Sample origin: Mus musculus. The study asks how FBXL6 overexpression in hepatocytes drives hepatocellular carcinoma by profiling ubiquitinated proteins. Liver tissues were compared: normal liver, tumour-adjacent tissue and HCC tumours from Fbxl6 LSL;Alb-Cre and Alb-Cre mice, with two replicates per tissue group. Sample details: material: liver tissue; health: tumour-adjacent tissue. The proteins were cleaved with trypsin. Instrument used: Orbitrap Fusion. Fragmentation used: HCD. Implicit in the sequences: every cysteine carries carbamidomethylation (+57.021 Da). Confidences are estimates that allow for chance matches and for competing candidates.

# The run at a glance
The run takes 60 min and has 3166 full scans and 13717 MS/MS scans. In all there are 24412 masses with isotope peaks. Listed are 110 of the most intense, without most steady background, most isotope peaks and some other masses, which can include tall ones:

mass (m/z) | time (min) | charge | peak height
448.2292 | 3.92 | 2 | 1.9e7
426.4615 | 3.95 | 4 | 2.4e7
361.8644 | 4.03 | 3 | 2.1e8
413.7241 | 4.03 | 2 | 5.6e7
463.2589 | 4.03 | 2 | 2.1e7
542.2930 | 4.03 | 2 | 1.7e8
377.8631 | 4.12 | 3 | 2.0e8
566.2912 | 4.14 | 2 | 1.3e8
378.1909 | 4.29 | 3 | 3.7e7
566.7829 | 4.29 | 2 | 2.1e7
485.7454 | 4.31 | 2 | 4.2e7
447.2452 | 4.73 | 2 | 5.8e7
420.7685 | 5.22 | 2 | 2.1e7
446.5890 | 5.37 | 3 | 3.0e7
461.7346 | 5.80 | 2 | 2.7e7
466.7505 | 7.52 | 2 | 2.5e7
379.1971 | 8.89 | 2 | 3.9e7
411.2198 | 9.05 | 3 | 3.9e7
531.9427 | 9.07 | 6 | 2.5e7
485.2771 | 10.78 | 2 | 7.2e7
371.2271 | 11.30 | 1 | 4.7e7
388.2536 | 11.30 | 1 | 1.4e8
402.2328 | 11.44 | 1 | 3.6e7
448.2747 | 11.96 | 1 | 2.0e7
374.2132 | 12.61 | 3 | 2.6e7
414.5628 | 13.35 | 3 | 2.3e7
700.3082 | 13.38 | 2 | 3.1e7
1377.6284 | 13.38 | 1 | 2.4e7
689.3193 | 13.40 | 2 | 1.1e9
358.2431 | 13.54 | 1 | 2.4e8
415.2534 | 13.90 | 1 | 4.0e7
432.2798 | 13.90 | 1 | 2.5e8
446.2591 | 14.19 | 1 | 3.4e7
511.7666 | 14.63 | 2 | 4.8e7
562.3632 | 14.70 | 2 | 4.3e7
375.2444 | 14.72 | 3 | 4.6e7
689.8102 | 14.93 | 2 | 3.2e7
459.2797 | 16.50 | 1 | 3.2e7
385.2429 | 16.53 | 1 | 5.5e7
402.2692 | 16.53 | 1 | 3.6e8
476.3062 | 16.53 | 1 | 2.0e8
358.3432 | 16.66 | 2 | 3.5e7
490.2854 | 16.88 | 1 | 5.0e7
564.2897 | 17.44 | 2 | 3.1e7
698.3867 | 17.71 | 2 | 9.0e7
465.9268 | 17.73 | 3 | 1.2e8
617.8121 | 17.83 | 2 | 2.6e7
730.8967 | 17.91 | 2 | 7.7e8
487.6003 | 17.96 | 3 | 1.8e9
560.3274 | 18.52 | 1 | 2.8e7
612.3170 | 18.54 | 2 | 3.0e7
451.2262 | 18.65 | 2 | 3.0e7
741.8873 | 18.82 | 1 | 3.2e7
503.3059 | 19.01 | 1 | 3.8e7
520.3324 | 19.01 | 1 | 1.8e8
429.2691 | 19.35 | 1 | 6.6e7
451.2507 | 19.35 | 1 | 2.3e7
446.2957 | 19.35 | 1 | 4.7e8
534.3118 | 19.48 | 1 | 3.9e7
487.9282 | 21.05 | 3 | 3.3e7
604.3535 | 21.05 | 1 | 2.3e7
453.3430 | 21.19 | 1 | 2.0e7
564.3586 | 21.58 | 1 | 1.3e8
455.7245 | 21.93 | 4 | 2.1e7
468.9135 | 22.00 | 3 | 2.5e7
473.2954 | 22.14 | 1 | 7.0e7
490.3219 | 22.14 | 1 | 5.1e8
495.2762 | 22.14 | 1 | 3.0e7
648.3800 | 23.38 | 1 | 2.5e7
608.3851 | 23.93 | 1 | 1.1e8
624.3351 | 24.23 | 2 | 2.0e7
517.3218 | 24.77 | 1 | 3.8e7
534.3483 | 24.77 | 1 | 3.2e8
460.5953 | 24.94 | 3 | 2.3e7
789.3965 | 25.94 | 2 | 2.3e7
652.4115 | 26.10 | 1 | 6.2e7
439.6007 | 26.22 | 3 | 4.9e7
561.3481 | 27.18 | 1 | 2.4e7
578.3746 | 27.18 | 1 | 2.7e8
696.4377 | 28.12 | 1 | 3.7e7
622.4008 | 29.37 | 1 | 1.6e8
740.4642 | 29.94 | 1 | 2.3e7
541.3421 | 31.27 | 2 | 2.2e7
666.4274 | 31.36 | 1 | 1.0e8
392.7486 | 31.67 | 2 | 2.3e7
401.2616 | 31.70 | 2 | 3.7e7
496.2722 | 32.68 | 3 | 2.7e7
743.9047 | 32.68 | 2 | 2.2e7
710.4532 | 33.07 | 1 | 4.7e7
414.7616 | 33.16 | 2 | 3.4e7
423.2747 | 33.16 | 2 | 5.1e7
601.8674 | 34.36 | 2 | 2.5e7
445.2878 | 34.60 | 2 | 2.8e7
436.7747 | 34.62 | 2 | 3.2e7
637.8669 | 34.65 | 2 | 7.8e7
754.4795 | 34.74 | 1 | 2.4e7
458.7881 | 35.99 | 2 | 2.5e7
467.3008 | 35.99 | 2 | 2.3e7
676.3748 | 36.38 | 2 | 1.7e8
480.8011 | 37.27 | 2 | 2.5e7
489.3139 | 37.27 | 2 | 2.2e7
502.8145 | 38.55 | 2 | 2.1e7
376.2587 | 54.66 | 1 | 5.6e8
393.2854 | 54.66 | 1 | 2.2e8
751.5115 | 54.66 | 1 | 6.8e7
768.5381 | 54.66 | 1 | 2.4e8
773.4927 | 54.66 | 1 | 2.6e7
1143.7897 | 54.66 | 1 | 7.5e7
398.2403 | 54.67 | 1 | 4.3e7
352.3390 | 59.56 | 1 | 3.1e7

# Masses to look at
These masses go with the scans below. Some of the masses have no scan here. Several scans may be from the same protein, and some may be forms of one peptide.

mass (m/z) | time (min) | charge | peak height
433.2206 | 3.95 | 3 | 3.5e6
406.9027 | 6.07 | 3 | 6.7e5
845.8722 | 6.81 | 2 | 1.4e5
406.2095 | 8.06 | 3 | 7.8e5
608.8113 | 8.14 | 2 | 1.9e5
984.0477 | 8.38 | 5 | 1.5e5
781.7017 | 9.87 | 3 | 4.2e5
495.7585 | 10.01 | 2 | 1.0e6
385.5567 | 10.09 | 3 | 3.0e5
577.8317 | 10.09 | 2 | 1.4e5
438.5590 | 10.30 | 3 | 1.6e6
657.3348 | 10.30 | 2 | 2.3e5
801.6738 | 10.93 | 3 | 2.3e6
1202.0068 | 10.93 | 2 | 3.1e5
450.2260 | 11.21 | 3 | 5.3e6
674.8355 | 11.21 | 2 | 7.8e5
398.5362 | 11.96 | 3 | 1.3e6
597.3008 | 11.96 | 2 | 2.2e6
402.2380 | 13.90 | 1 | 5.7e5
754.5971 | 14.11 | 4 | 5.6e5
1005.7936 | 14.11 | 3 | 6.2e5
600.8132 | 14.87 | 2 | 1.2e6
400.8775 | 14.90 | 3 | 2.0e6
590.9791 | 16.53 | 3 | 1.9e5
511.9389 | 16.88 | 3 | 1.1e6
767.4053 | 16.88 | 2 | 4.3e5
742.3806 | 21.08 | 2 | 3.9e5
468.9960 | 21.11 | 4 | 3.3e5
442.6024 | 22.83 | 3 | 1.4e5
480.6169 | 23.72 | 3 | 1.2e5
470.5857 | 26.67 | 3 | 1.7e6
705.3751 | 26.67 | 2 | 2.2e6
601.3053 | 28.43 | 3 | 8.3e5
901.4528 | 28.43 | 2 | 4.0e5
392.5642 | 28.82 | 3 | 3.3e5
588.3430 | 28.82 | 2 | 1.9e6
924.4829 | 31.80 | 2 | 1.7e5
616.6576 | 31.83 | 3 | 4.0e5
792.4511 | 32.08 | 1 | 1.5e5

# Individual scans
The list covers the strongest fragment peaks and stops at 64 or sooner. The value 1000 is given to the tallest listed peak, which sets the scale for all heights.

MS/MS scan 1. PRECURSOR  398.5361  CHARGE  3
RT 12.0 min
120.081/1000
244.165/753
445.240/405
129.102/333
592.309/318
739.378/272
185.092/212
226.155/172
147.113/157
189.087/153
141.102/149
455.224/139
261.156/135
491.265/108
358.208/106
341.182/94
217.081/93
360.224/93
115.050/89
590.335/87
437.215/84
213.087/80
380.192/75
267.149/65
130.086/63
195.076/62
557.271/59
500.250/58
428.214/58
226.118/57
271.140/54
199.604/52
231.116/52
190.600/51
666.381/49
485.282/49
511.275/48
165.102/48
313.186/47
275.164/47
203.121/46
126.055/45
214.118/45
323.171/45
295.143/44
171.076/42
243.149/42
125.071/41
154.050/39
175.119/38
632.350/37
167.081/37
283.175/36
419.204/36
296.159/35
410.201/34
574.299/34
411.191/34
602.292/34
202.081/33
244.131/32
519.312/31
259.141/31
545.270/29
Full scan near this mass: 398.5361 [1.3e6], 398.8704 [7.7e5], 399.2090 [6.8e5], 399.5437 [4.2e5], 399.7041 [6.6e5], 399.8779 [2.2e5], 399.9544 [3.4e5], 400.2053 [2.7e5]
Peak annotations: {"immonium F": 120.08, "y1-H2O": 129.10, "y1-NH3": 130.09, "y1": 147.11, "a2": 185.09, "b2-H2O": 195.08, "internal SN": 202.08, "b2": 213.09, "y4-H2O++": 214.12, "y2-H2O": 226.16, "y2": 244.17, "internal FF-CO": 267.15, "internal FF": 295.14, "y3-NH3": 341.18, "y3": 358.21, "y4-NH3": 428.21, "b3-H2O": 437.22, "y4": 445.24, "b3": 455.22, "y7++": 491.27, "y5-H2O": 574.30, "y5": 592.31, "b4": 602.29, "y6": 739.38}
Leading candidate: DPK(+114.04)FFSNPK, probability 99%
Source protein: Cytochrome P450 2A4 (Cyp2a4, P15392) (or a close relative)

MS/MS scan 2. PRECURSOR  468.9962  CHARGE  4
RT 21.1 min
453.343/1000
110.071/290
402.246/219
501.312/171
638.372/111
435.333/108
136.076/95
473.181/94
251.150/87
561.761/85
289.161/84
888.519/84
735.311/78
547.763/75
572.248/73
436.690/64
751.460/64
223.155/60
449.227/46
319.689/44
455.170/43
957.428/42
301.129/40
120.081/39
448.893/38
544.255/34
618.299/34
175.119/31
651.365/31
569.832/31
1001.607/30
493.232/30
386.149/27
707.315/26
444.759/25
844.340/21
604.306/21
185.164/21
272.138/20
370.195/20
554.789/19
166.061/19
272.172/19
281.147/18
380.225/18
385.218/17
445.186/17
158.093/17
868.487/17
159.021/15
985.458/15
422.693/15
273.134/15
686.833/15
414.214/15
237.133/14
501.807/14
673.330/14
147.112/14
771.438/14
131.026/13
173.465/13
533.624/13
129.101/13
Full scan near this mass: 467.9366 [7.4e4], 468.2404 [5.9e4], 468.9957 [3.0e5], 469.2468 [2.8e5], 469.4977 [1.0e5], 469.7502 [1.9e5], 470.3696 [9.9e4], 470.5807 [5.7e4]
Peak annotations: {"immonium H": 110.07, "immonium Y": 136.08, "y1-NH3": 158.09, "y1": 175.12, "internal HL-CO": 223.16, "internal HV": 237.13, "internal HL": 251.15, "y3-NH3": 272.14, "internal YH-CO": 273.13, "y3": 289.16, "internal YH": 301.13, "y6++": 319.69, "y10+++": 380.23, "y4-NH3": 385.22, "b4-H2O": 386.15, "y4": 402.25, "internal YHL": 414.21, "b8++": 436.69, "y8++": 444.76, "a5": 445.19, "b5-H2O": 455.17, "b5": 473.18, "b9++": 493.23, "y5": 501.31, "a6": 544.26, "b10++": 561.76, "y10++": 569.83, "b6": 572.25, "b11++": 618.30, "y6": 638.37, "y11++": 651.37, "b12++": 686.83, "a7": 707.32, "b7": 735.31, "y7": 751.46, "y8": 888.52, "b9": 985.46, "y9": 1001.61}
Leading candidate: M(+15.99)GAQS(-18.01)VYHLHIHVLGGR, probability 75%; anything else, probability 25%
Source protein: Adenosine 5'-monophosphoramidase HINT2 (Hint2, Q9D0S9), if the peptide is right

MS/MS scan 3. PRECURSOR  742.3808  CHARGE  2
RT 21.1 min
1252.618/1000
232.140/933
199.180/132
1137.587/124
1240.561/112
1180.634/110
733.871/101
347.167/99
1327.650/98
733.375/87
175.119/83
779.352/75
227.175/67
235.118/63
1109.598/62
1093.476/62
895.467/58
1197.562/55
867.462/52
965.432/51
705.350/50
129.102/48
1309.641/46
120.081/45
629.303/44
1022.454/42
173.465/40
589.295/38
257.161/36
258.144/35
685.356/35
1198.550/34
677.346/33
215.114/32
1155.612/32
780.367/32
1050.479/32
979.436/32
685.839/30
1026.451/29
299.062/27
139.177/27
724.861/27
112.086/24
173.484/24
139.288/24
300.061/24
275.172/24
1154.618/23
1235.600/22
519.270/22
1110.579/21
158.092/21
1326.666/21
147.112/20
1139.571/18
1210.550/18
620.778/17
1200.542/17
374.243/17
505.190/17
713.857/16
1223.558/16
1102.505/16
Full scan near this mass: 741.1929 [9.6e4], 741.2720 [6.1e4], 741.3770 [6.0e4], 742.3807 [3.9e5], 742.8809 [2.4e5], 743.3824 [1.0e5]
Peak annotations: {"immonium R-NH3": 112.09, "immonium F": 120.08, "y1-NH3": 158.09, "y1": 175.12, "y2-NH3": 215.11, "y2": 232.14, "y3": 347.17, "y5": 589.30, "parent-H2O++": 733.38, "parent-NH3++": 733.87, "b7": 895.47, "a9": 1109.60, "b9": 1137.59, "b10-NH3": 1235.60, "b10": 1252.62, "b11": 1309.64}
Leading candidate: K(+114.04)GTISFFEIDGR, probability 65%; anything else, probability 35%
Source protein: Histone acetyltransferase KAT5 (Kat5, Q8CHK4), if the peptide is right

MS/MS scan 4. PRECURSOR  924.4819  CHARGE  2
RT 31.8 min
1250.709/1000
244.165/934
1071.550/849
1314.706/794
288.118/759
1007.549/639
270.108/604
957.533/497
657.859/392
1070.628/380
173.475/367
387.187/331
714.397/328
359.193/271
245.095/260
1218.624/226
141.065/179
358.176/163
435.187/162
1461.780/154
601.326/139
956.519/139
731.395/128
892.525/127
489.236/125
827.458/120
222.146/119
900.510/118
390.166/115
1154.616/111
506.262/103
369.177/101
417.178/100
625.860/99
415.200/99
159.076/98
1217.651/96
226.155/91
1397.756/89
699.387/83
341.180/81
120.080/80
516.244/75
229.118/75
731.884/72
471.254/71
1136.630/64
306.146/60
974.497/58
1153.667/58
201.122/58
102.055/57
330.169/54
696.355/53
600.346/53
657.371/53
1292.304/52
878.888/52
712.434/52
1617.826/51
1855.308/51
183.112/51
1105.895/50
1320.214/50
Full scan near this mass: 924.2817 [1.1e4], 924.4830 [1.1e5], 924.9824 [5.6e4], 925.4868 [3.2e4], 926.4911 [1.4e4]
Peak annotations: {"immonium E": 102.06, "immonium F": 120.08, "b2-H2O": 141.07, "b2": 159.08, "internal EV-CO": 201.12, "y2-H2O": 226.16, "internal EV": 229.12, "y2": 244.17, "internal PM(+15.99)": 245.10, "b3-H2O": 270.11, "b3": 288.12, "y3-H2O": 341.18, "internal PM(+15.99)L": 358.18, "y3": 359.19, "b4-H2O": 369.18, "b4": 387.19, "internal PM(+15.99)LG": 415.20, "internal LK(+114.04)D": 471.25, "b5-H2O": 516.24, "y4": 601.33, "y11-CH4SO++": 625.86, "y11++": 657.86, "y12-CH4SO++": 699.39, "y12++": 731.40, "y7": 900.51, "y8": 957.53, "y9": 1070.63, "y10": 1217.65, "y11-CH4SO": 1250.71, "y11": 1314.71, "y12": 1461.78}
Leading candidate: GTEVFPM(+15.99)LGSVLK(+114.04)DPK, probability 99%
Source protein: Cytochrome P450 2A4 (Cyp2a4, P15392) (or a close relative)

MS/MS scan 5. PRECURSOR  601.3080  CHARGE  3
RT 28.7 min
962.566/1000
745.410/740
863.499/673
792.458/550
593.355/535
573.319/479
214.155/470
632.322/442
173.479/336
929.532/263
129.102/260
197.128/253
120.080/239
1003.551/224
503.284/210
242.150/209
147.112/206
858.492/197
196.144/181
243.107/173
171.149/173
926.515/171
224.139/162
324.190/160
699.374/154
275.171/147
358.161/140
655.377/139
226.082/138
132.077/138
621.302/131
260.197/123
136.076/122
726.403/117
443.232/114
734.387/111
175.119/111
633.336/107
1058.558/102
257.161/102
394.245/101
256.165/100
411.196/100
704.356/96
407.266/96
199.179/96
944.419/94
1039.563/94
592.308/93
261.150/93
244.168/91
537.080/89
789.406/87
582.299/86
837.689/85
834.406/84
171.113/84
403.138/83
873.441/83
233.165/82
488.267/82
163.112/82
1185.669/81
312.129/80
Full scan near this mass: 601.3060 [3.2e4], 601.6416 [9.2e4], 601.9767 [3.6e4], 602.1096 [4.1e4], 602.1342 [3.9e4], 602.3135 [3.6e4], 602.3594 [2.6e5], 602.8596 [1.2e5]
Peak annotations: {"y1-H2O": 129.10, "y1": 147.11, "b2-NH3": 226.08, "b2": 243.11, "y2-H2O": 257.16, "y2": 275.17, "internal LED": 358.16, "b3": 403.14, "y4": 503.28, "y5": 632.32, "y6": 745.41, "y7": 858.49, "y8": 929.53, "b7": 944.42, "y9": 1058.56}
Leading candidate: NQCVK(+114.04)EAILEDLQK, probability 99%
Source protein: Long-chain-fatty-acid--CoA ligase 5 (Acsl5, Q8JZR0)

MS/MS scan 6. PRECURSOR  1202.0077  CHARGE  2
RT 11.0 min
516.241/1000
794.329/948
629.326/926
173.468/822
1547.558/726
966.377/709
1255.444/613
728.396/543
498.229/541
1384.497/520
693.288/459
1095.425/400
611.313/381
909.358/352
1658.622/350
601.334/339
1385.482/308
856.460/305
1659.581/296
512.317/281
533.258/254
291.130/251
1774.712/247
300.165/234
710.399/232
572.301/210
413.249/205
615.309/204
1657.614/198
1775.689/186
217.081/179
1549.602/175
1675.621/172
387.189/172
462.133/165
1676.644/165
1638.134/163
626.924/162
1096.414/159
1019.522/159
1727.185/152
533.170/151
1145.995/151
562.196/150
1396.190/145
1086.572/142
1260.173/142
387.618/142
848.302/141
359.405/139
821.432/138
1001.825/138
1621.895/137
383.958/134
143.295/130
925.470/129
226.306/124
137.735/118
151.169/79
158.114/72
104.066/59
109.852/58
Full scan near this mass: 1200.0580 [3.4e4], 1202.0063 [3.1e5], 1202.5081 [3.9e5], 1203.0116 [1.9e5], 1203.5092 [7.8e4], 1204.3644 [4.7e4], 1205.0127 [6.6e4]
Peak annotations: {"b2": 217.08, "internal GK(+114.04)": 300.17, "y3-H2O": 387.19, "internal GK(+114.04)I": 413.25, "b4-H2O": 498.23, "internal GK(+114.04)IV": 512.32, "b4": 516.24, "y4": 533.26, "a5": 601.33, "b5-H2O": 611.31, "b5": 629.33, "y5": 693.29, "b6": 728.40, "y6": 794.33, "b7": 856.46, "y7": 909.36, "y8": 966.38, "b8": 1019.52, "y9": 1095.43, "y10": 1255.44, "y11": 1384.50, "y12": 1547.56, "y13-H2O": 1657.61, "y13-NH3": 1658.62, "y13": 1675.62, "y14": 1774.71}
Leading candidate: TDGK(+114.04)IVQYECEGDTCQEEK, probability 99%
Source protein: BRCA1-associated protein (Brap, Q99MP8)

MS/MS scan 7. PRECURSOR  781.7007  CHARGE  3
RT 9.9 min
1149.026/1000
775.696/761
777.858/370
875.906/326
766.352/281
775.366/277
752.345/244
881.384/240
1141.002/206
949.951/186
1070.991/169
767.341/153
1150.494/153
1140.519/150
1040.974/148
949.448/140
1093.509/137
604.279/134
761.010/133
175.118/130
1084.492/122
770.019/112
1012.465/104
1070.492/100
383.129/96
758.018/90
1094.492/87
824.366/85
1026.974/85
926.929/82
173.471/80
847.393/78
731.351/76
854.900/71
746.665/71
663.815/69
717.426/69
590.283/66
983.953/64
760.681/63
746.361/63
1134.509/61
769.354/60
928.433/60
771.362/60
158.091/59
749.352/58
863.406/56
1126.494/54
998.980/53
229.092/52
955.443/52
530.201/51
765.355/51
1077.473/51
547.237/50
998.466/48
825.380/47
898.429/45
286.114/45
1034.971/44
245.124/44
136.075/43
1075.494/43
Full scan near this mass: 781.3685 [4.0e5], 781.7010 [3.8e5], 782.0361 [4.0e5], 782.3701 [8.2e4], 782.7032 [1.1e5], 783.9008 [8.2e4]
Peak annotations: none made
Leading candidate: no reliable match

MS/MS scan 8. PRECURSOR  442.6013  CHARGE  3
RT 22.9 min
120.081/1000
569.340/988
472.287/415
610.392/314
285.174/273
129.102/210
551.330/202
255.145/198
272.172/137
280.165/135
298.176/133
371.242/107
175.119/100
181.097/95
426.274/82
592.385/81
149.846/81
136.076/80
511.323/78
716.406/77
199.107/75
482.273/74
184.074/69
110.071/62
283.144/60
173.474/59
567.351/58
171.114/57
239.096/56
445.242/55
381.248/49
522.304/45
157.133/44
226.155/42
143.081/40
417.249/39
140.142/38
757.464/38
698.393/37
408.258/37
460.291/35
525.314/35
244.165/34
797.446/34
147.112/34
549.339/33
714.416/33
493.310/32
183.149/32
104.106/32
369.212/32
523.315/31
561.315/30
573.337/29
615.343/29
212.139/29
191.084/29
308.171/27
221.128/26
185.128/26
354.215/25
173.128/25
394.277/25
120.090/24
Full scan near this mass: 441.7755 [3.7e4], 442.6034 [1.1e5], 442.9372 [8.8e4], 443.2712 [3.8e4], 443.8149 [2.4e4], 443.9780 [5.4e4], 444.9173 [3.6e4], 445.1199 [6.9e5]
Peak annotations: {"immonium F": 120.08, "a2": 157.13, "internal PT-CO": 171.11, "y1": 175.12, "internal PT-H2O": 181.10, "b2": 185.13, "internal PT": 199.11, "internal KP": 226.16, "y2-NH3": 255.15, "y2": 272.17, "internal PTV-H2O": 280.17, "y5++": 285.17, "internal PTV": 298.18, "y3-NH3": 354.22, "y3": 371.24, "internal KPTV": 426.27, "internal PTVF": 445.24, "y4": 472.29, "b5-H2O": 493.31, "b5": 511.32, "y5-H2O": 551.33, "y5": 569.34, "b6-H2O": 592.39, "b6": 610.39, "y6-H2O": 698.39, "y6": 716.41, "b7": 757.46}
Leading candidate: ALKPTVFPTVPR, probability 99%
Source protein: Long-chain-fatty-acid--CoA ligase 5 (Acsl5, Q8JZR0)

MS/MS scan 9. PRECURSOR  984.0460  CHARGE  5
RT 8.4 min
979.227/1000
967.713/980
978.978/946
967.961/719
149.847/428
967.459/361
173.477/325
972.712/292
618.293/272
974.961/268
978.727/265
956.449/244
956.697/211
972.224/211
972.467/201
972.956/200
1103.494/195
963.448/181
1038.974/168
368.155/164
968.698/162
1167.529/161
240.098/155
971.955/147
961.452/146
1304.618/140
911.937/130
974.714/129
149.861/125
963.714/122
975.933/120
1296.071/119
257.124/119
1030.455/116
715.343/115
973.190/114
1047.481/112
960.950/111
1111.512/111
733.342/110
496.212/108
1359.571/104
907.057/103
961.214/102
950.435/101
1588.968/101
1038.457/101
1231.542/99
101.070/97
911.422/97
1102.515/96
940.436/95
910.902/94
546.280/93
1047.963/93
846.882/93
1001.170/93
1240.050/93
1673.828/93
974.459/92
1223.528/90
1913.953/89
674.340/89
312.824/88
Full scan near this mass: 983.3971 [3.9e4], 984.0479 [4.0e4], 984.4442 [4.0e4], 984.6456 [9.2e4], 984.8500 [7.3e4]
Peak annotations: {"immonium Q": 101.07, "y4": 546.28, "b5": 618.29, "y5": 674.34, "b6": 715.34, "y13-NH3++": 846.88, "y14-NH3++": 910.90, "y7": 940.44, "y15-H2O++": 974.46, "y15-H2O++ 13C": 974.96, "y16-NH3++": 1038.97, "y16++": 1047.48, "y17-H2O++": 1102.52, "y17++": 1111.51, "y19-NH3++": 1231.54, "y19++": 1240.05}
Leading candidate: SKECLPPK(+114.04)EENSGPEQQQQQEQQQQQQQQQEQHEQHSFR at M+1, probability 35%; SKECLPPK(+114.04)EEN(+0.98)SGPEQQQQQEQQQQQQQQQEQHEQHSFR, probability 10%; anything else, probability 55%
The 1 Da shift has two readings: isotope or deamidation.
Source protein: Equilibrative nucleobase transporter 1 (Slc43a3, A2AVZ9), if the peptide is right

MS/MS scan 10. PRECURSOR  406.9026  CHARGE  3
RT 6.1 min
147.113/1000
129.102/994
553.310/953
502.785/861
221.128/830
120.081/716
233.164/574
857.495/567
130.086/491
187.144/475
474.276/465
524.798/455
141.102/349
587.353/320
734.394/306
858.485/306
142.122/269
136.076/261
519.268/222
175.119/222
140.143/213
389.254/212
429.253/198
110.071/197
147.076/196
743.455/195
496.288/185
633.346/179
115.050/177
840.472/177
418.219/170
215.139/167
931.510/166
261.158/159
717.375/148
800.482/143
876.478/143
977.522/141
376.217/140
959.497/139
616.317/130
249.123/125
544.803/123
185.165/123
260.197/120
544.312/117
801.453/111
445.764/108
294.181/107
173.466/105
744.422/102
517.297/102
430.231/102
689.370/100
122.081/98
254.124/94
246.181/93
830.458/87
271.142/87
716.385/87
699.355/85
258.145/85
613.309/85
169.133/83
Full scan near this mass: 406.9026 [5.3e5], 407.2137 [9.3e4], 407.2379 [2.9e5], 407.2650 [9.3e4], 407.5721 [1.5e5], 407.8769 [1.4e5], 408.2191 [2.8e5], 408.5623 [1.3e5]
Peak annotations: {"immonium F": 120.08, "y1-H2O": 129.10, "y1-NH3": 130.09, "y1": 147.11, "a2": 187.14, "b2": 215.14, "internal TF-CO": 221.13, "internal TF": 249.12, "y4++": 294.18, "y2": 389.25, "internal FNR": 418.22, "y6++": 429.25, "y7++": 502.79, "internal TFNR": 519.27, "y8-H2O++": 544.31, "y8-NH3++": 544.80, "y8++": 553.31, "y4": 587.35, "y5": 743.46, "b7": 830.46, "y6-NH3": 840.47, "y6": 857.50}
Leading candidate: ITFNRPTK(+114.04)K, probability 99%
Source protein: Enoyl-CoA delta isomerase 2 (Eci2, Q9WUR2) (or a close relative)

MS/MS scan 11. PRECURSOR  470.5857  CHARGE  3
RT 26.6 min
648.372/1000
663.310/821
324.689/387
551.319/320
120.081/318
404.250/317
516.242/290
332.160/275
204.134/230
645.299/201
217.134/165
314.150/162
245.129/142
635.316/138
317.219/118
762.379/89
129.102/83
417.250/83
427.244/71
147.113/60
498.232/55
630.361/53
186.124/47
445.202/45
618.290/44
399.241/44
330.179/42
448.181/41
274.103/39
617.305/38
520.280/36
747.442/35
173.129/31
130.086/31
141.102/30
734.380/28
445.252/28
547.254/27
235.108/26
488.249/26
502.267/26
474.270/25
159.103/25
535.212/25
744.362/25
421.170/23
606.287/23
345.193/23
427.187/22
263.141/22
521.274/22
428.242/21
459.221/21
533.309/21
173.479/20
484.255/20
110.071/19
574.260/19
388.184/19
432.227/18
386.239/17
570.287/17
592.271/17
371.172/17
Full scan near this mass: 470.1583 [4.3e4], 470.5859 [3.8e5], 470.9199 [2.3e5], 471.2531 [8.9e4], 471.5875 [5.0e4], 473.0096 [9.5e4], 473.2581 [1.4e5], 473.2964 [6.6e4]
Peak annotations: {"immonium F": 120.08, "y1-H2O": 129.10, "y1-NH3": 130.09, "y1": 147.11, "y2-H2O": 186.12, "y2": 204.13, "internal PF-CO": 217.13, "internal FS": 235.11, "internal PF": 245.13, "internal SDA": 274.10, "y3": 317.22, "y6++": 324.69, "b2": 330.18, "b5++": 332.16, "y4-H2O": 386.24, "y4": 404.25, "internal SDAF": 421.17, "b3": 445.20, "y9-H2O++": 474.27, "a4": 488.25, "b4-H2O": 498.23, "internal PFSIG": 502.27, "b4": 516.24, "y5-H2O": 533.31, "y5": 551.32, "y6-H2O": 630.36, "a5": 635.32, "b5-H2O": 645.30, "y6": 648.37, "b5": 663.31, "a6": 734.38, "b6-H2O": 744.36, "y7": 747.44, "b6": 762.38}
Leading candidate: K(+114.04)SDAFVPFSIGK, probability 99%
Source protein: Cytochrome P450 2A4 (Cyp2a4, P15392)

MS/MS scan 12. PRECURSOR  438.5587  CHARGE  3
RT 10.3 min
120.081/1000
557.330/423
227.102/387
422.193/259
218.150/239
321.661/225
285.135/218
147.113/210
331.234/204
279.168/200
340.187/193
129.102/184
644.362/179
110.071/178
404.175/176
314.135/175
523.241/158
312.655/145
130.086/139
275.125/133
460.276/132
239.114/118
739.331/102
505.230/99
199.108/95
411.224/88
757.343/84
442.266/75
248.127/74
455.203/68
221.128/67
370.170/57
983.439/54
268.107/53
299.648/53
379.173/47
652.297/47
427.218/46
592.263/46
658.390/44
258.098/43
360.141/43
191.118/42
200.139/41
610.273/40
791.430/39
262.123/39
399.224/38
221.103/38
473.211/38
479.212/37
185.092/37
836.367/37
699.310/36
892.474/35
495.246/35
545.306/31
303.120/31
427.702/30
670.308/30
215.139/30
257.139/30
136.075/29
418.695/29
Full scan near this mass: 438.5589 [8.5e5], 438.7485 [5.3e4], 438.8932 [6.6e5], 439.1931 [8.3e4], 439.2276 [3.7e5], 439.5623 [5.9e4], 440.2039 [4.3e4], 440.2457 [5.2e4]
Peak annotations: {"immonium H": 110.07, "immonium F": 120.08, "y1-H2O": 129.10, "y1-NH3": 130.09, "y1": 147.11, "internal SP": 185.09, "internal PE-CO": 199.11, "y2-H2O": 200.14, "y2": 218.15, "internal HT-H2O": 221.10, "internal PE": 227.10, "internal HT": 239.11, "a2": 257.14, "b4++": 262.12, "internal HH": 275.13, "y5++": 279.17, "b2": 285.14, "internal SPE": 314.14, "y3": 331.23, "internal PEI": 340.19, "b6-H2O++": 370.17, "b6++": 379.17, "internal PEIA": 411.22, "b7-H2O++": 418.70, "b3": 422.19, "internal SPEI": 427.22, "b7++": 427.70, "y4-H2O": 442.27, "y4": 460.28, "internal HTFS": 473.21, "a4": 495.25, "b4-H2O": 505.23, "b4": 523.24, "y5": 557.33, "y6": 644.36, "b5-H2O": 652.30, "b5": 670.31, "b6-H2O": 739.33, "b6": 757.34, "y7": 791.43, "y8": 892.47, "b8": 983.44}
Leading candidate: FHHTFSPEIAK, probability 99%
Source protein: Protein disulfide-isomerase A4 (Pdia4, P08003)

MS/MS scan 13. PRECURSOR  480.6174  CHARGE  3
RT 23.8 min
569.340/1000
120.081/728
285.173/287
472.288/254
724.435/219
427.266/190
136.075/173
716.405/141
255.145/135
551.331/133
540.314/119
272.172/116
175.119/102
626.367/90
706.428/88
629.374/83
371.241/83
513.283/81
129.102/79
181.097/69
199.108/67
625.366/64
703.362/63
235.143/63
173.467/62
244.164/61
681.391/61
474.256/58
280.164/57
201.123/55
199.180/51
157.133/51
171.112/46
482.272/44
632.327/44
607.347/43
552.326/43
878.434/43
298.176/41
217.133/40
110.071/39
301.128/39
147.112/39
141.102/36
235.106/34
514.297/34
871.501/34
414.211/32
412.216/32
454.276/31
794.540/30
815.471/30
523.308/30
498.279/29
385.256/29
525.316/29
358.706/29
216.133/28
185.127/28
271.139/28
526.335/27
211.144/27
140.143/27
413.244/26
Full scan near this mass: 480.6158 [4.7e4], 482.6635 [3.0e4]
Relative to scan 8, this peptide measures about 114.05 Da heavier. The peaks in common include that scan's b2, y1, y2, y3, y4, y5, y5++ and y6. Moved by the same mass: scan 8's b5 to 625.37, b6 to 724.44, b7 to 871.50.
Peak annotations: {"immonium F": 120.08, "a2": 157.13, "internal PT-CO": 171.11, "y1": 175.12, "internal PT-H2O": 181.10, "b2": 185.13, "internal PT": 199.11, "internal TV": 201.12, "y2-NH3": 255.15, "y2": 272.17, "internal PTV-H2O": 280.16, "y5++": 285.17, "internal PTV": 298.18, "y6++": 358.71, "y3": 371.24, "b3": 427.27, "y4-H2O": 454.28, "y4": 472.29, "internal K(+114.04)PTV": 540.31, "y5-H2O": 551.33, "y5": 569.34, "b5": 625.37, "b6-H2O": 706.43, "y6": 716.41, "b6": 724.44, "y7": 815.47, "b7": 871.50}
Leading candidate: ALK(+114.04)PTVFPTVPR, probability 99%
Source protein: Long-chain-fatty-acid--CoA ligase 5 (Acsl5, Q8JZR0)

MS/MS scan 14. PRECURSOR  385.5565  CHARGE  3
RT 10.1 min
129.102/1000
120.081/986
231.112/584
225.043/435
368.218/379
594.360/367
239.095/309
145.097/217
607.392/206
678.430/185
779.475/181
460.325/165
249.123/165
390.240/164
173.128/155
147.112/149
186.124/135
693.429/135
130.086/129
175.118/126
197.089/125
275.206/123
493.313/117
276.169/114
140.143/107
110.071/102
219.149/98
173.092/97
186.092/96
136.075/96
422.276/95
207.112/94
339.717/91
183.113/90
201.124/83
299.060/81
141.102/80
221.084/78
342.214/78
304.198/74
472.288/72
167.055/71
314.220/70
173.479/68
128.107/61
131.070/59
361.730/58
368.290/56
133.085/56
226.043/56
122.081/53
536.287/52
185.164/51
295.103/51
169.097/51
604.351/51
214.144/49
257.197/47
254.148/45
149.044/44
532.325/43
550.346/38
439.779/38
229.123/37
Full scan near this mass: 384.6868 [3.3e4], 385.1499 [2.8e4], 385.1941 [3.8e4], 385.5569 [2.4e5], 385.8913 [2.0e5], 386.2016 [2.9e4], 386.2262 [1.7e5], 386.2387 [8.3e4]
Peak annotations: {"immonium F": 120.08, "y1-H2O": 129.10, "y1-NH3": 130.09, "y1": 147.11, "y2-H2O": 186.12, "a2": 249.12, "y5++": 304.20, "y3-H2O": 314.22, "y6++": 339.72, "y7++": 390.24, "y8++": 439.78, "y4": 460.33, "y5": 607.39, "y6": 678.43, "y7": 779.48}
Leading candidate: EFVTAFKKGK, probability 99%
Source protein: Protein disulfide-isomerase A4 (Pdia4, P08003)

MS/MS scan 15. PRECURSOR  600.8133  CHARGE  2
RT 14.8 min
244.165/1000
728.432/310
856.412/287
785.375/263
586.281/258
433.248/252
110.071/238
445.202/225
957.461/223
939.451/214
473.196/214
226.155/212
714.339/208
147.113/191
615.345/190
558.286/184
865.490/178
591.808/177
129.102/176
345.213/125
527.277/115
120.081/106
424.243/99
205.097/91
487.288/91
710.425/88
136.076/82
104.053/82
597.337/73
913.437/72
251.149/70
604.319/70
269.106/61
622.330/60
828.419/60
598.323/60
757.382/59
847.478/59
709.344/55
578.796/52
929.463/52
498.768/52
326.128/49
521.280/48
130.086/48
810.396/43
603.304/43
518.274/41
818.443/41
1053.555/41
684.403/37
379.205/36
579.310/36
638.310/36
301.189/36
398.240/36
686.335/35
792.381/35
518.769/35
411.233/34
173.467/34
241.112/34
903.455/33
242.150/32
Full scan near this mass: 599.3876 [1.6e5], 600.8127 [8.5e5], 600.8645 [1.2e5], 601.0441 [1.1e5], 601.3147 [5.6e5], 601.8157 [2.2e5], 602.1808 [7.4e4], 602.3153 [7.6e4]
Peak annotations: {"immonium M": 104.05, "immonium H": 110.07, "immonium F": 120.08, "y1-H2O": 129.10, "y1-NH3": 130.09, "y1": 147.11, "b2": 205.10, "y2-H2O": 226.16, "internal MH-CO": 241.11, "internal LQ": 242.15, "y2": 244.17, "internal HL": 251.15, "internal MH": 269.11, "internal GMH": 326.13, "y3": 345.21, "y4-H2O": 398.24, "y8-H2O++": 424.24, "y8++": 433.25, "a4": 445.20, "b4": 473.20, "y5": 487.29, "y9++": 498.77, "y10-H2O++": 518.27, "y10-NH3++": 518.77, "y10++": 527.28, "a5": 558.29, "b5": 586.28, "parent-H2O++": 591.81, "y6-H2O": 597.34, "y6-NH3": 598.32, "y6": 615.35, "y7-H2O": 710.43, "b6": 714.34, "y7": 728.43, "a7": 757.38, "b7": 785.38, "a8": 828.42, "y8-H2O": 847.48, "b8": 856.41, "y8": 865.49, "a9": 929.46, "b9-H2O": 939.45, "b9": 957.46, "y10": 1053.56}
Leading candidate: FGMHLQAATPK, probability 99%
Source protein: Ornithine transcarbamylase, mitochondrial (Otc, P11725)

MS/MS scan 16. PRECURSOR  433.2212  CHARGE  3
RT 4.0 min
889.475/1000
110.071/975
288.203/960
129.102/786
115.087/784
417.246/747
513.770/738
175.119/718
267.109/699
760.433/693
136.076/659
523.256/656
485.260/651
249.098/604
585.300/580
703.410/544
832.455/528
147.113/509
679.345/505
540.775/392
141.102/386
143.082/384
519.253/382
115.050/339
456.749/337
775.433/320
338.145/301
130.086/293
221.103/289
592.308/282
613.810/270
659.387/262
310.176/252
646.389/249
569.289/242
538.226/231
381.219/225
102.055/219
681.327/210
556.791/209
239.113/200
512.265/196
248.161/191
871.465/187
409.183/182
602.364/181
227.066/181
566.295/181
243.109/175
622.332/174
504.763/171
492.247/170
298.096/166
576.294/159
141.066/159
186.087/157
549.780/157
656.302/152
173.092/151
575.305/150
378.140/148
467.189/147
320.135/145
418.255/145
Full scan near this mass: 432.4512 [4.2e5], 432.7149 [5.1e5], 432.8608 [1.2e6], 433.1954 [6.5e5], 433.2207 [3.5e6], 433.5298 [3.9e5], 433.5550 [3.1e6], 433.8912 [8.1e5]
Peak annotations: {"immonium E": 102.06, "immonium H": 110.07, "a2": 115.09, "b2": 143.08, "y1": 175.12, "y2": 288.20, "internal AEH-H2O": 320.14, "internal AEH": 338.15, "b4": 409.18, "y3": 417.25, "internal AEHE": 467.19, "y7-H2O++": 504.76, "y7++": 513.77, "b5": 538.23, "y8-H2O++": 569.29, "y9++": 613.81, "y4": 659.39, "y5": 760.43, "y6-H2O": 871.47, "y6": 889.48}
Leading candidate: AAEHETK(+114.04)ELR, probability 99%
Source protein: Equilibrative nucleobase transporter 1 (Slc43a3, A2AVZ9)
Probable co-eluting peptide: GGAGVGSMTK [z=2] - b2 115.05, y1 147.11, b3 186.09, b4 243.11, y2 248.16, y5 523.26, y7 679.35

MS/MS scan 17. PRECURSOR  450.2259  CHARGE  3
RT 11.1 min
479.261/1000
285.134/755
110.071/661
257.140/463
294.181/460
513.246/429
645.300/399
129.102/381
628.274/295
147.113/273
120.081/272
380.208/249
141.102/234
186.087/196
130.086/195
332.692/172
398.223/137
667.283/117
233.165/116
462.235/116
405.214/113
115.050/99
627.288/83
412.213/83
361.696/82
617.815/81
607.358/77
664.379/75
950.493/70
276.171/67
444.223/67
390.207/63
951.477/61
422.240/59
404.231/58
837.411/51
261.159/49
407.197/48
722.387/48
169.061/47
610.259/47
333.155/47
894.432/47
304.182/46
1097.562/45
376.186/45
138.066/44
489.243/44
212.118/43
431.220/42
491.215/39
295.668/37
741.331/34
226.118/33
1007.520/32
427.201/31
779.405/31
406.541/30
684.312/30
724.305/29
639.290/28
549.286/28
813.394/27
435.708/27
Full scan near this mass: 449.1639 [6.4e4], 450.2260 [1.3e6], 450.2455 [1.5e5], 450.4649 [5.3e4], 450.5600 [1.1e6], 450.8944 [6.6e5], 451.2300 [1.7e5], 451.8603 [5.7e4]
Peak annotations: {"immonium H": 110.07, "immonium F": 120.08, "y1-H2O": 129.10, "y1-NH3": 130.09, "y1": 147.11, "internal GQ": 186.09, "internal FL-CO": 233.17, "a2": 257.14, "internal FL": 261.16, "y2-H2O": 276.17, "b2": 285.13, "y2": 294.18, "internal GQF": 333.16, "internal FLD": 376.19, "b3-H2O": 380.21, "b3": 398.22, "y3-H2O": 404.23, "y3-NH3": 405.21, "y3": 422.24, "b6++": 435.71, "parent-H2O+++": 444.22, "y4-NH3": 462.24, "y4": 479.26, "internal FLDD": 491.22, "b4": 513.25, "b5-H2O": 610.26, "b5": 628.27}
Leading candidate: HFLDDK(+114.04)GQFK, probability 99%
Source protein: Cytochrome P450 2A4 (Cyp2a4, P15392) (or a close relative)

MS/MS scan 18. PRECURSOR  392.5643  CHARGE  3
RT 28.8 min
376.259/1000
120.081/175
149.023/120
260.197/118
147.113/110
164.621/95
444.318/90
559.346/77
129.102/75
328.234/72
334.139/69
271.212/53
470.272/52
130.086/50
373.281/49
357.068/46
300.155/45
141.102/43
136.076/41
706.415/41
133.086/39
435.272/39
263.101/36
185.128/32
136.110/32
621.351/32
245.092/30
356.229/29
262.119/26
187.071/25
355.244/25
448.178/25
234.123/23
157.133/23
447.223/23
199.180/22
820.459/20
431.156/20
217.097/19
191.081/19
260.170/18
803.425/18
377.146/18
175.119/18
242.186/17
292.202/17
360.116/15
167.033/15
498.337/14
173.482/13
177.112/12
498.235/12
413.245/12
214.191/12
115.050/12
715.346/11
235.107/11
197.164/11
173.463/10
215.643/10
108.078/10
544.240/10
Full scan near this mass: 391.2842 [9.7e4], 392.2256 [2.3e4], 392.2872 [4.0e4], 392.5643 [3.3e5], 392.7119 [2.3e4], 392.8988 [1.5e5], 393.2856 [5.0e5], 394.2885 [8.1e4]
Peak annotations: {"immonium F": 120.08, "y1-H2O": 129.10, "y1-NH3": 130.09, "y1": 147.11, "y2-H2O": 242.19, "y2": 260.20, "internal DAL": 300.16, "a2": 328.23, "internal FDA": 334.14, "b2": 356.23, "y3": 373.28, "internal NFD": 377.15, "y4": 444.32, "internal FDAL": 447.22, "b3": 470.27, "y5": 559.35, "y6": 706.42, "b5-NH3": 715.35, "y7-NH3": 803.43, "y7": 820.46}
Leading candidate: K(+114.04)INFDALLK, probability 99%
Source protein: Bax inhibitor 1 (Tmbim6, Q9D2C7)

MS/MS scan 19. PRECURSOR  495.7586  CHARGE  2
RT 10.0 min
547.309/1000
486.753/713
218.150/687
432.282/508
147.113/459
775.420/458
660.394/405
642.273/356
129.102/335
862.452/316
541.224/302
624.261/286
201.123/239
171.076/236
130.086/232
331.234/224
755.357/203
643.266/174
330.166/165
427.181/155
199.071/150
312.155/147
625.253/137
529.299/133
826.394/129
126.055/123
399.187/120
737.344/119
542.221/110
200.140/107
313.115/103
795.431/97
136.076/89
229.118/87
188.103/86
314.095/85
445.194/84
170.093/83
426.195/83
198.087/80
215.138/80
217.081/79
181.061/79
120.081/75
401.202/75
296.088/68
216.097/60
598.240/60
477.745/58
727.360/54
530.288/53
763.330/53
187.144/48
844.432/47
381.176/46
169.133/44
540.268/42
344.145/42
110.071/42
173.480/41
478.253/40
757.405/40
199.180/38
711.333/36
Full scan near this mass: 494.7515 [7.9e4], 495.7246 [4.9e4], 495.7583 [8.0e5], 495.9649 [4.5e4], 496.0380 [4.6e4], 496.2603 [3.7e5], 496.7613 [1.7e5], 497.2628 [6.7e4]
Peak annotations: {"y1-H2O": 129.10, "y1-NH3": 130.09, "y1": 147.11, "internal TL-CO": 187.14, "a2": 188.10, "b2-H2O": 198.09, "b2-NH3": 199.07, "y2-H2O": 200.14, "y2-NH3": 201.12, "internal TL": 215.14, "b2": 216.10, "internal DT": 217.08, "y2": 218.15, "internal DL": 229.12, "internal LDT-H2O": 312.16, "b3-H2O": 313.12, "b3-NH3": 314.10, "internal LDT": 330.17, "y3": 331.23, "internal DLD": 344.15, "internal DTLA": 401.20, "b4-H2O": 426.20, "b4-NH3": 427.18, "y4": 432.28, "internal DLDT": 445.19, "parent-H2O++": 486.75, "y5-H2O": 529.30, "b5-H2O": 541.22, "y5": 547.31, "b6-H2O": 642.27, "y6": 660.39, "b7-H2O": 755.36, "y7-H2O": 757.41, "y7": 775.42, "b8-H2O": 826.39, "y8": 862.45}
Leading candidate: QSDLDTLAK, probability 99%
Source protein: Ornithine transcarbamylase, mitochondrial (Otc, P11725)

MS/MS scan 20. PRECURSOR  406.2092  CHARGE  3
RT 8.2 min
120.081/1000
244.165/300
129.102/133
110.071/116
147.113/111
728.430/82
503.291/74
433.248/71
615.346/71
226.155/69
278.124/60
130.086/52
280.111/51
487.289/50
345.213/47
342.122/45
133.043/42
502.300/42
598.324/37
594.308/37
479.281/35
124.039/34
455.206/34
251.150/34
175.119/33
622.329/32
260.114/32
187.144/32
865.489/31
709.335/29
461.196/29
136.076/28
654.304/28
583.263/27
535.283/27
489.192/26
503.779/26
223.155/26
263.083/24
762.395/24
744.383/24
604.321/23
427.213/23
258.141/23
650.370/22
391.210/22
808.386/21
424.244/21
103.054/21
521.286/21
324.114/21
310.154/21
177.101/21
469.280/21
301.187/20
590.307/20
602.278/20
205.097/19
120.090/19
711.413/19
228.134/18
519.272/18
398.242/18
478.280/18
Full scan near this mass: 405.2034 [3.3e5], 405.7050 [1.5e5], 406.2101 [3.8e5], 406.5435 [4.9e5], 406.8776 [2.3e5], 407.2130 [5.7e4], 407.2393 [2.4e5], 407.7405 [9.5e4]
Against scan 15, this peptide measures about 15.99 Da heavier. Recurring here: that scan's y1, y2, y3, y5, y6, y7, y8 and y8++. Moved by the same mass: that scan's b4 to 489.19, b5 to 602.28.
Peak annotations: {"immonium H": 110.07, "immonium F": 120.08, "y1-H2O": 129.10, "y1-NH3": 130.09, "y1": 147.11, "a2": 177.10, "b2": 205.10, "internal HL-CO": 223.16, "y2-H2O": 226.16, "y2": 244.17, "internal HL": 251.15, "internal GM(+15.99)H": 342.12, "y3": 345.21, "y4-H2O": 398.24, "y8-H2O++": 424.24, "y8++": 433.25, "internal GM(+15.99)HL": 455.21, "a4": 461.20, "y5-H2O": 469.28, "y5": 487.29, "b4": 489.19, "y6-NH3": 598.32, "b5": 602.28, "y6": 615.35, "y7": 728.43, "y8": 865.49}
Leading candidate: FGM(+15.99)HLQAATPK, probability 99%
Source protein: Ornithine transcarbamylase, mitochondrial (Otc, P11725)

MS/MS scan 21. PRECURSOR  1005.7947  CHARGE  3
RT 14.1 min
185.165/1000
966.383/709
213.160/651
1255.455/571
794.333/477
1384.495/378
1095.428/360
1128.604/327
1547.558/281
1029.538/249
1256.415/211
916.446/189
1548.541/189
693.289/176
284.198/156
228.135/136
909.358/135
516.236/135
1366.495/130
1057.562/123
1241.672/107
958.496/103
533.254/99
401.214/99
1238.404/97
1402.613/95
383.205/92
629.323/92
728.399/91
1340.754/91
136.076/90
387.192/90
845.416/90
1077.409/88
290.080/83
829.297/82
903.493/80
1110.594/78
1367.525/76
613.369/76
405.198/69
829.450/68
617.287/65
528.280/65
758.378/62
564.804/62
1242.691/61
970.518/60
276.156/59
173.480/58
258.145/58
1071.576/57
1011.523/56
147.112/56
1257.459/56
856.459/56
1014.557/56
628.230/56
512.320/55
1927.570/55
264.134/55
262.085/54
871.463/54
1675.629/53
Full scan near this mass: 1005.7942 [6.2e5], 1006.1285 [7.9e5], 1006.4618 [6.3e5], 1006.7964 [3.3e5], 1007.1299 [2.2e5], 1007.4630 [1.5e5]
Against scan 6, the neutral mass is about 612.36 Da heavier. The peaks in common include that scan's y6, y7, y8, y9, y10, y11, y12 and y13. Moved by the same mass: scan 6's b2 to 829.45 (b7 here), b4 to 1128.60 (b9 here), b5 to 1241.67 (b10 here), b6 to 1340.75 (b11 here).
Peak annotations: {"immonium Y": 136.08, "y1": 147.11, "a2": 185.17, "b2": 213.16, "internal VQ": 228.14, "y2-H2O": 258.15, "internal TC": 262.09, "y2": 276.16, "b3": 284.20, "internal EC": 290.08, "internal ASK(+114.04)-H2O": 383.21, "y3-H2O": 387.19, "internal ASK(+114.04)": 401.21, "y3": 405.20, "internal GK(+114.04)IV": 512.32, "y4-NH3": 516.24, "internal DGK(+114.04)I": 528.28, "y4": 533.25, "b9++": 564.80, "b5": 613.37, "y10++": 628.23, "y5": 693.29, "y6": 794.33, "y13-H2O++": 829.30, "b7": 829.45, "y7": 909.36, "y8": 966.38, "y9-H2O": 1077.41, "y9": 1095.43, "b9-H2O": 1110.59, "b9": 1128.60, "b10": 1241.67, "y10": 1255.46, "b11": 1340.75, "y11-H2O": 1366.50, "y11": 1384.50, "y12": 1547.56, "y13": 1675.63}
Leading candidate: LVASK(+114.04)TDGK(+114.04)IVQYECEGDTCQEEK, probability 90%
Source protein: BRCA1-associated protein (Brap, Q99MP8)

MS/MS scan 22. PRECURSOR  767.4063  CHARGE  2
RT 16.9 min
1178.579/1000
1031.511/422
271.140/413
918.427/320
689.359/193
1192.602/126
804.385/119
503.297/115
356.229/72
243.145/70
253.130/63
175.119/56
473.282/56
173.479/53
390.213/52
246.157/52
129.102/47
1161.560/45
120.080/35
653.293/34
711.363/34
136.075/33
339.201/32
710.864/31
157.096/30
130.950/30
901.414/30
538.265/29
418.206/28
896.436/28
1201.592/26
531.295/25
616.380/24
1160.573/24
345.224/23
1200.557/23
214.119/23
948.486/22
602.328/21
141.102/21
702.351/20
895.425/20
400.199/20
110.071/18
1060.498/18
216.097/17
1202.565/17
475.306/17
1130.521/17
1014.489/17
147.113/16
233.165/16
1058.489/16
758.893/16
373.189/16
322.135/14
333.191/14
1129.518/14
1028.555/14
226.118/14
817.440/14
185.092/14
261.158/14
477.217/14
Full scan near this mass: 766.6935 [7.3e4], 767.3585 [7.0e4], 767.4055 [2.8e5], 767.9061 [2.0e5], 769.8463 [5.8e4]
Peak annotations: {"immonium F": 120.08, "y1": 175.12, "internal FL-CO": 233.17, "y2": 246.16, "internal FL": 261.16, "b2-NH3": 339.20, "y3": 345.22, "b2": 356.23, "internal K(+114.04)F": 390.21, "y4": 473.28, "a3": 475.31, "b3": 503.30, "y5": 602.33, "b4": 616.38, "y6": 689.36, "y11-NH3++": 702.35, "y11++": 710.86, "y11++ 13C": 711.36, "parent-NH3++": 758.89, "y7": 804.39, "y8": 918.43, "y9-NH3": 1014.49, "y9": 1031.51, "y10-H2O": 1160.57, "y10-NH3": 1161.56, "y10": 1178.58}
Leading candidate: LK(+114.04)FLNDSEQVAR, probability 99%
Source protein: Transmembrane and ubiquitin-like domain-containing protein 1 (Tmub1, Q9JMG3)

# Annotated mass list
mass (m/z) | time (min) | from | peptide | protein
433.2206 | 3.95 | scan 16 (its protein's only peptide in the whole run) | AAEHETK(+114.04)ELR | Slc43a3 (rests on one peptide)
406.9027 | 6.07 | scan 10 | ITFNRPTK(+114.04)K | Eci2 (or a close relative)
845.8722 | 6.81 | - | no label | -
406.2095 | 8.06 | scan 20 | FGM(+15.99)HLQAATPK | Otc
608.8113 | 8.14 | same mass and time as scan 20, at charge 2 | FGM(+15.99)HLQAATPK | Otc
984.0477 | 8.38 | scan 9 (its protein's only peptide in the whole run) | SKECLPPK(+114.04)EENSGPEQQQQQEQQQQQQQQQEQHEQHSFR at M+1 (only a guess) | Slc43a3, if the peptide is right (rests on one peptide)
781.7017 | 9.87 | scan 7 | no label | -
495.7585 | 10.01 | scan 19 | QSDLDTLAK | Otc
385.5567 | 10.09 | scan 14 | EFVTAFKKGK | Pdia4
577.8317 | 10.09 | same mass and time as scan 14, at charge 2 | EFVTAFKKGK | Pdia4
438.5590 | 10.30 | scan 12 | FHHTFSPEIAK | Pdia4
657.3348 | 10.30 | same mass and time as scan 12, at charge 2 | FHHTFSPEIAK | Pdia4
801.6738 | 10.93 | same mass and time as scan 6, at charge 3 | TDGK(+114.04)IVQYECEGDTCQEEK | Brap
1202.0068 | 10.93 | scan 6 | TDGK(+114.04)IVQYECEGDTCQEEK | Brap
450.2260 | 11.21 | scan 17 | HFLDDK(+114.04)GQFK | Cyp2a4 (or a close relative)
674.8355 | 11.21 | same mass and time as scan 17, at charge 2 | HFLDDK(+114.04)GQFK | Cyp2a4 (or a close relative)
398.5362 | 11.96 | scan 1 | DPK(+114.04)FFSNPK | Cyp2a4 (or a close relative)
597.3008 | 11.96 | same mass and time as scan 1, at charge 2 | DPK(+114.04)FFSNPK | Cyp2a4 (or a close relative)
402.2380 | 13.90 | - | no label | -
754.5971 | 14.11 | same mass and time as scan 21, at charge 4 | LVASK(+114.04)TDGK(+114.04)IVQYECEGDTCQEEK | Brap
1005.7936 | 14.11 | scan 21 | LVASK(+114.04)TDGK(+114.04)IVQYECEGDTCQEEK | Brap
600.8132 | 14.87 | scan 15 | FGMHLQAATPK | Otc
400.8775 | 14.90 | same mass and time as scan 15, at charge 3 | FGMHLQAATPK | Otc
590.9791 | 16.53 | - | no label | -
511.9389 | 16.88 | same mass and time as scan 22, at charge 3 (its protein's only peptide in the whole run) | LK(+114.04)FLNDSEQVAR | Tmub1 (rests on one peptide)
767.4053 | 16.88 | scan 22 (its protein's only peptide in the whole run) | LK(+114.04)FLNDSEQVAR | Tmub1 (rests on one peptide)
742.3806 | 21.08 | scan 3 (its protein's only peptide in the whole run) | K(+114.04)GTISFFEIDGR (uncertain) | Kat5, if the peptide is right (rests on one peptide)
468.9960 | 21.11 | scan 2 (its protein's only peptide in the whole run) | M(+15.99)GAQS(-18.01)VYHLHIHVLGGR (uncertain) | Hint2, if the peptide is right (rests on one peptide)
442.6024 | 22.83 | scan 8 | ALKPTVFPTVPR | Acsl5
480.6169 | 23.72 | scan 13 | ALK(+114.04)PTVFPTVPR | Acsl5
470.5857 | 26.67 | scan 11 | K(+114.04)SDAFVPFSIGK | Cyp2a4
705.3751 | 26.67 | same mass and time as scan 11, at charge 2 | K(+114.04)SDAFVPFSIGK | Cyp2a4
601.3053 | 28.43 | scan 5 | NQCVK(+114.04)EAILEDLQK | Acsl5
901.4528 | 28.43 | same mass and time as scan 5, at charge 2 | NQCVK(+114.04)EAILEDLQK | Acsl5
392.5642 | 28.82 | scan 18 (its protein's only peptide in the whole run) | K(+114.04)INFDALLK | Tmbim6 (rests on one peptide)
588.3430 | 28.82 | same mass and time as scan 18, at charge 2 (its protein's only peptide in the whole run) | K(+114.04)INFDALLK | Tmbim6 (rests on one peptide)
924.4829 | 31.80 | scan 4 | GTEVFPM(+15.99)LGSVLK(+114.04)DPK | Cyp2a4 (or a close relative)
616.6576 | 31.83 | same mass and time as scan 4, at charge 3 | GTEVFPM(+15.99)LGSVLK(+114.04)DPK | Cyp2a4 (or a close relative)
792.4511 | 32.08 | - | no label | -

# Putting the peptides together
- Scans 1, 4, 11 and 17: 4 peptides of Cytochrome P450 2A4 (Cyp2a4, P15392). These scans cover residues 388-409 and 415-436 of its 494 residues. 3 of the peptides could also come from a close relative.
- Scans 5, 8 and 13: 2 peptides of Long-chain-fatty-acid--CoA ligase 5 (Acsl5, Q8JZR0). These scans cover residues 342-353 and 612-625 of its 683 residues.
- Scans 6 and 21: 2 peptides of BRCA1-associated protein (Brap, Q99MP8). These scans cover residues 376-399 of its 591 residues.
- Scans 12 and 14: 2 peptides of Protein disulfide-isomerase A4 (Pdia4, P08003). These scans cover residues 329-339 and 493-502 of its 638 residues.
- Scans 15, 19 and 20: 2 peptides of Ornithine transcarbamylase, mitochondrial (Otc, P11725). These scans cover residues 145-153 and 211-221 of its 354 residues.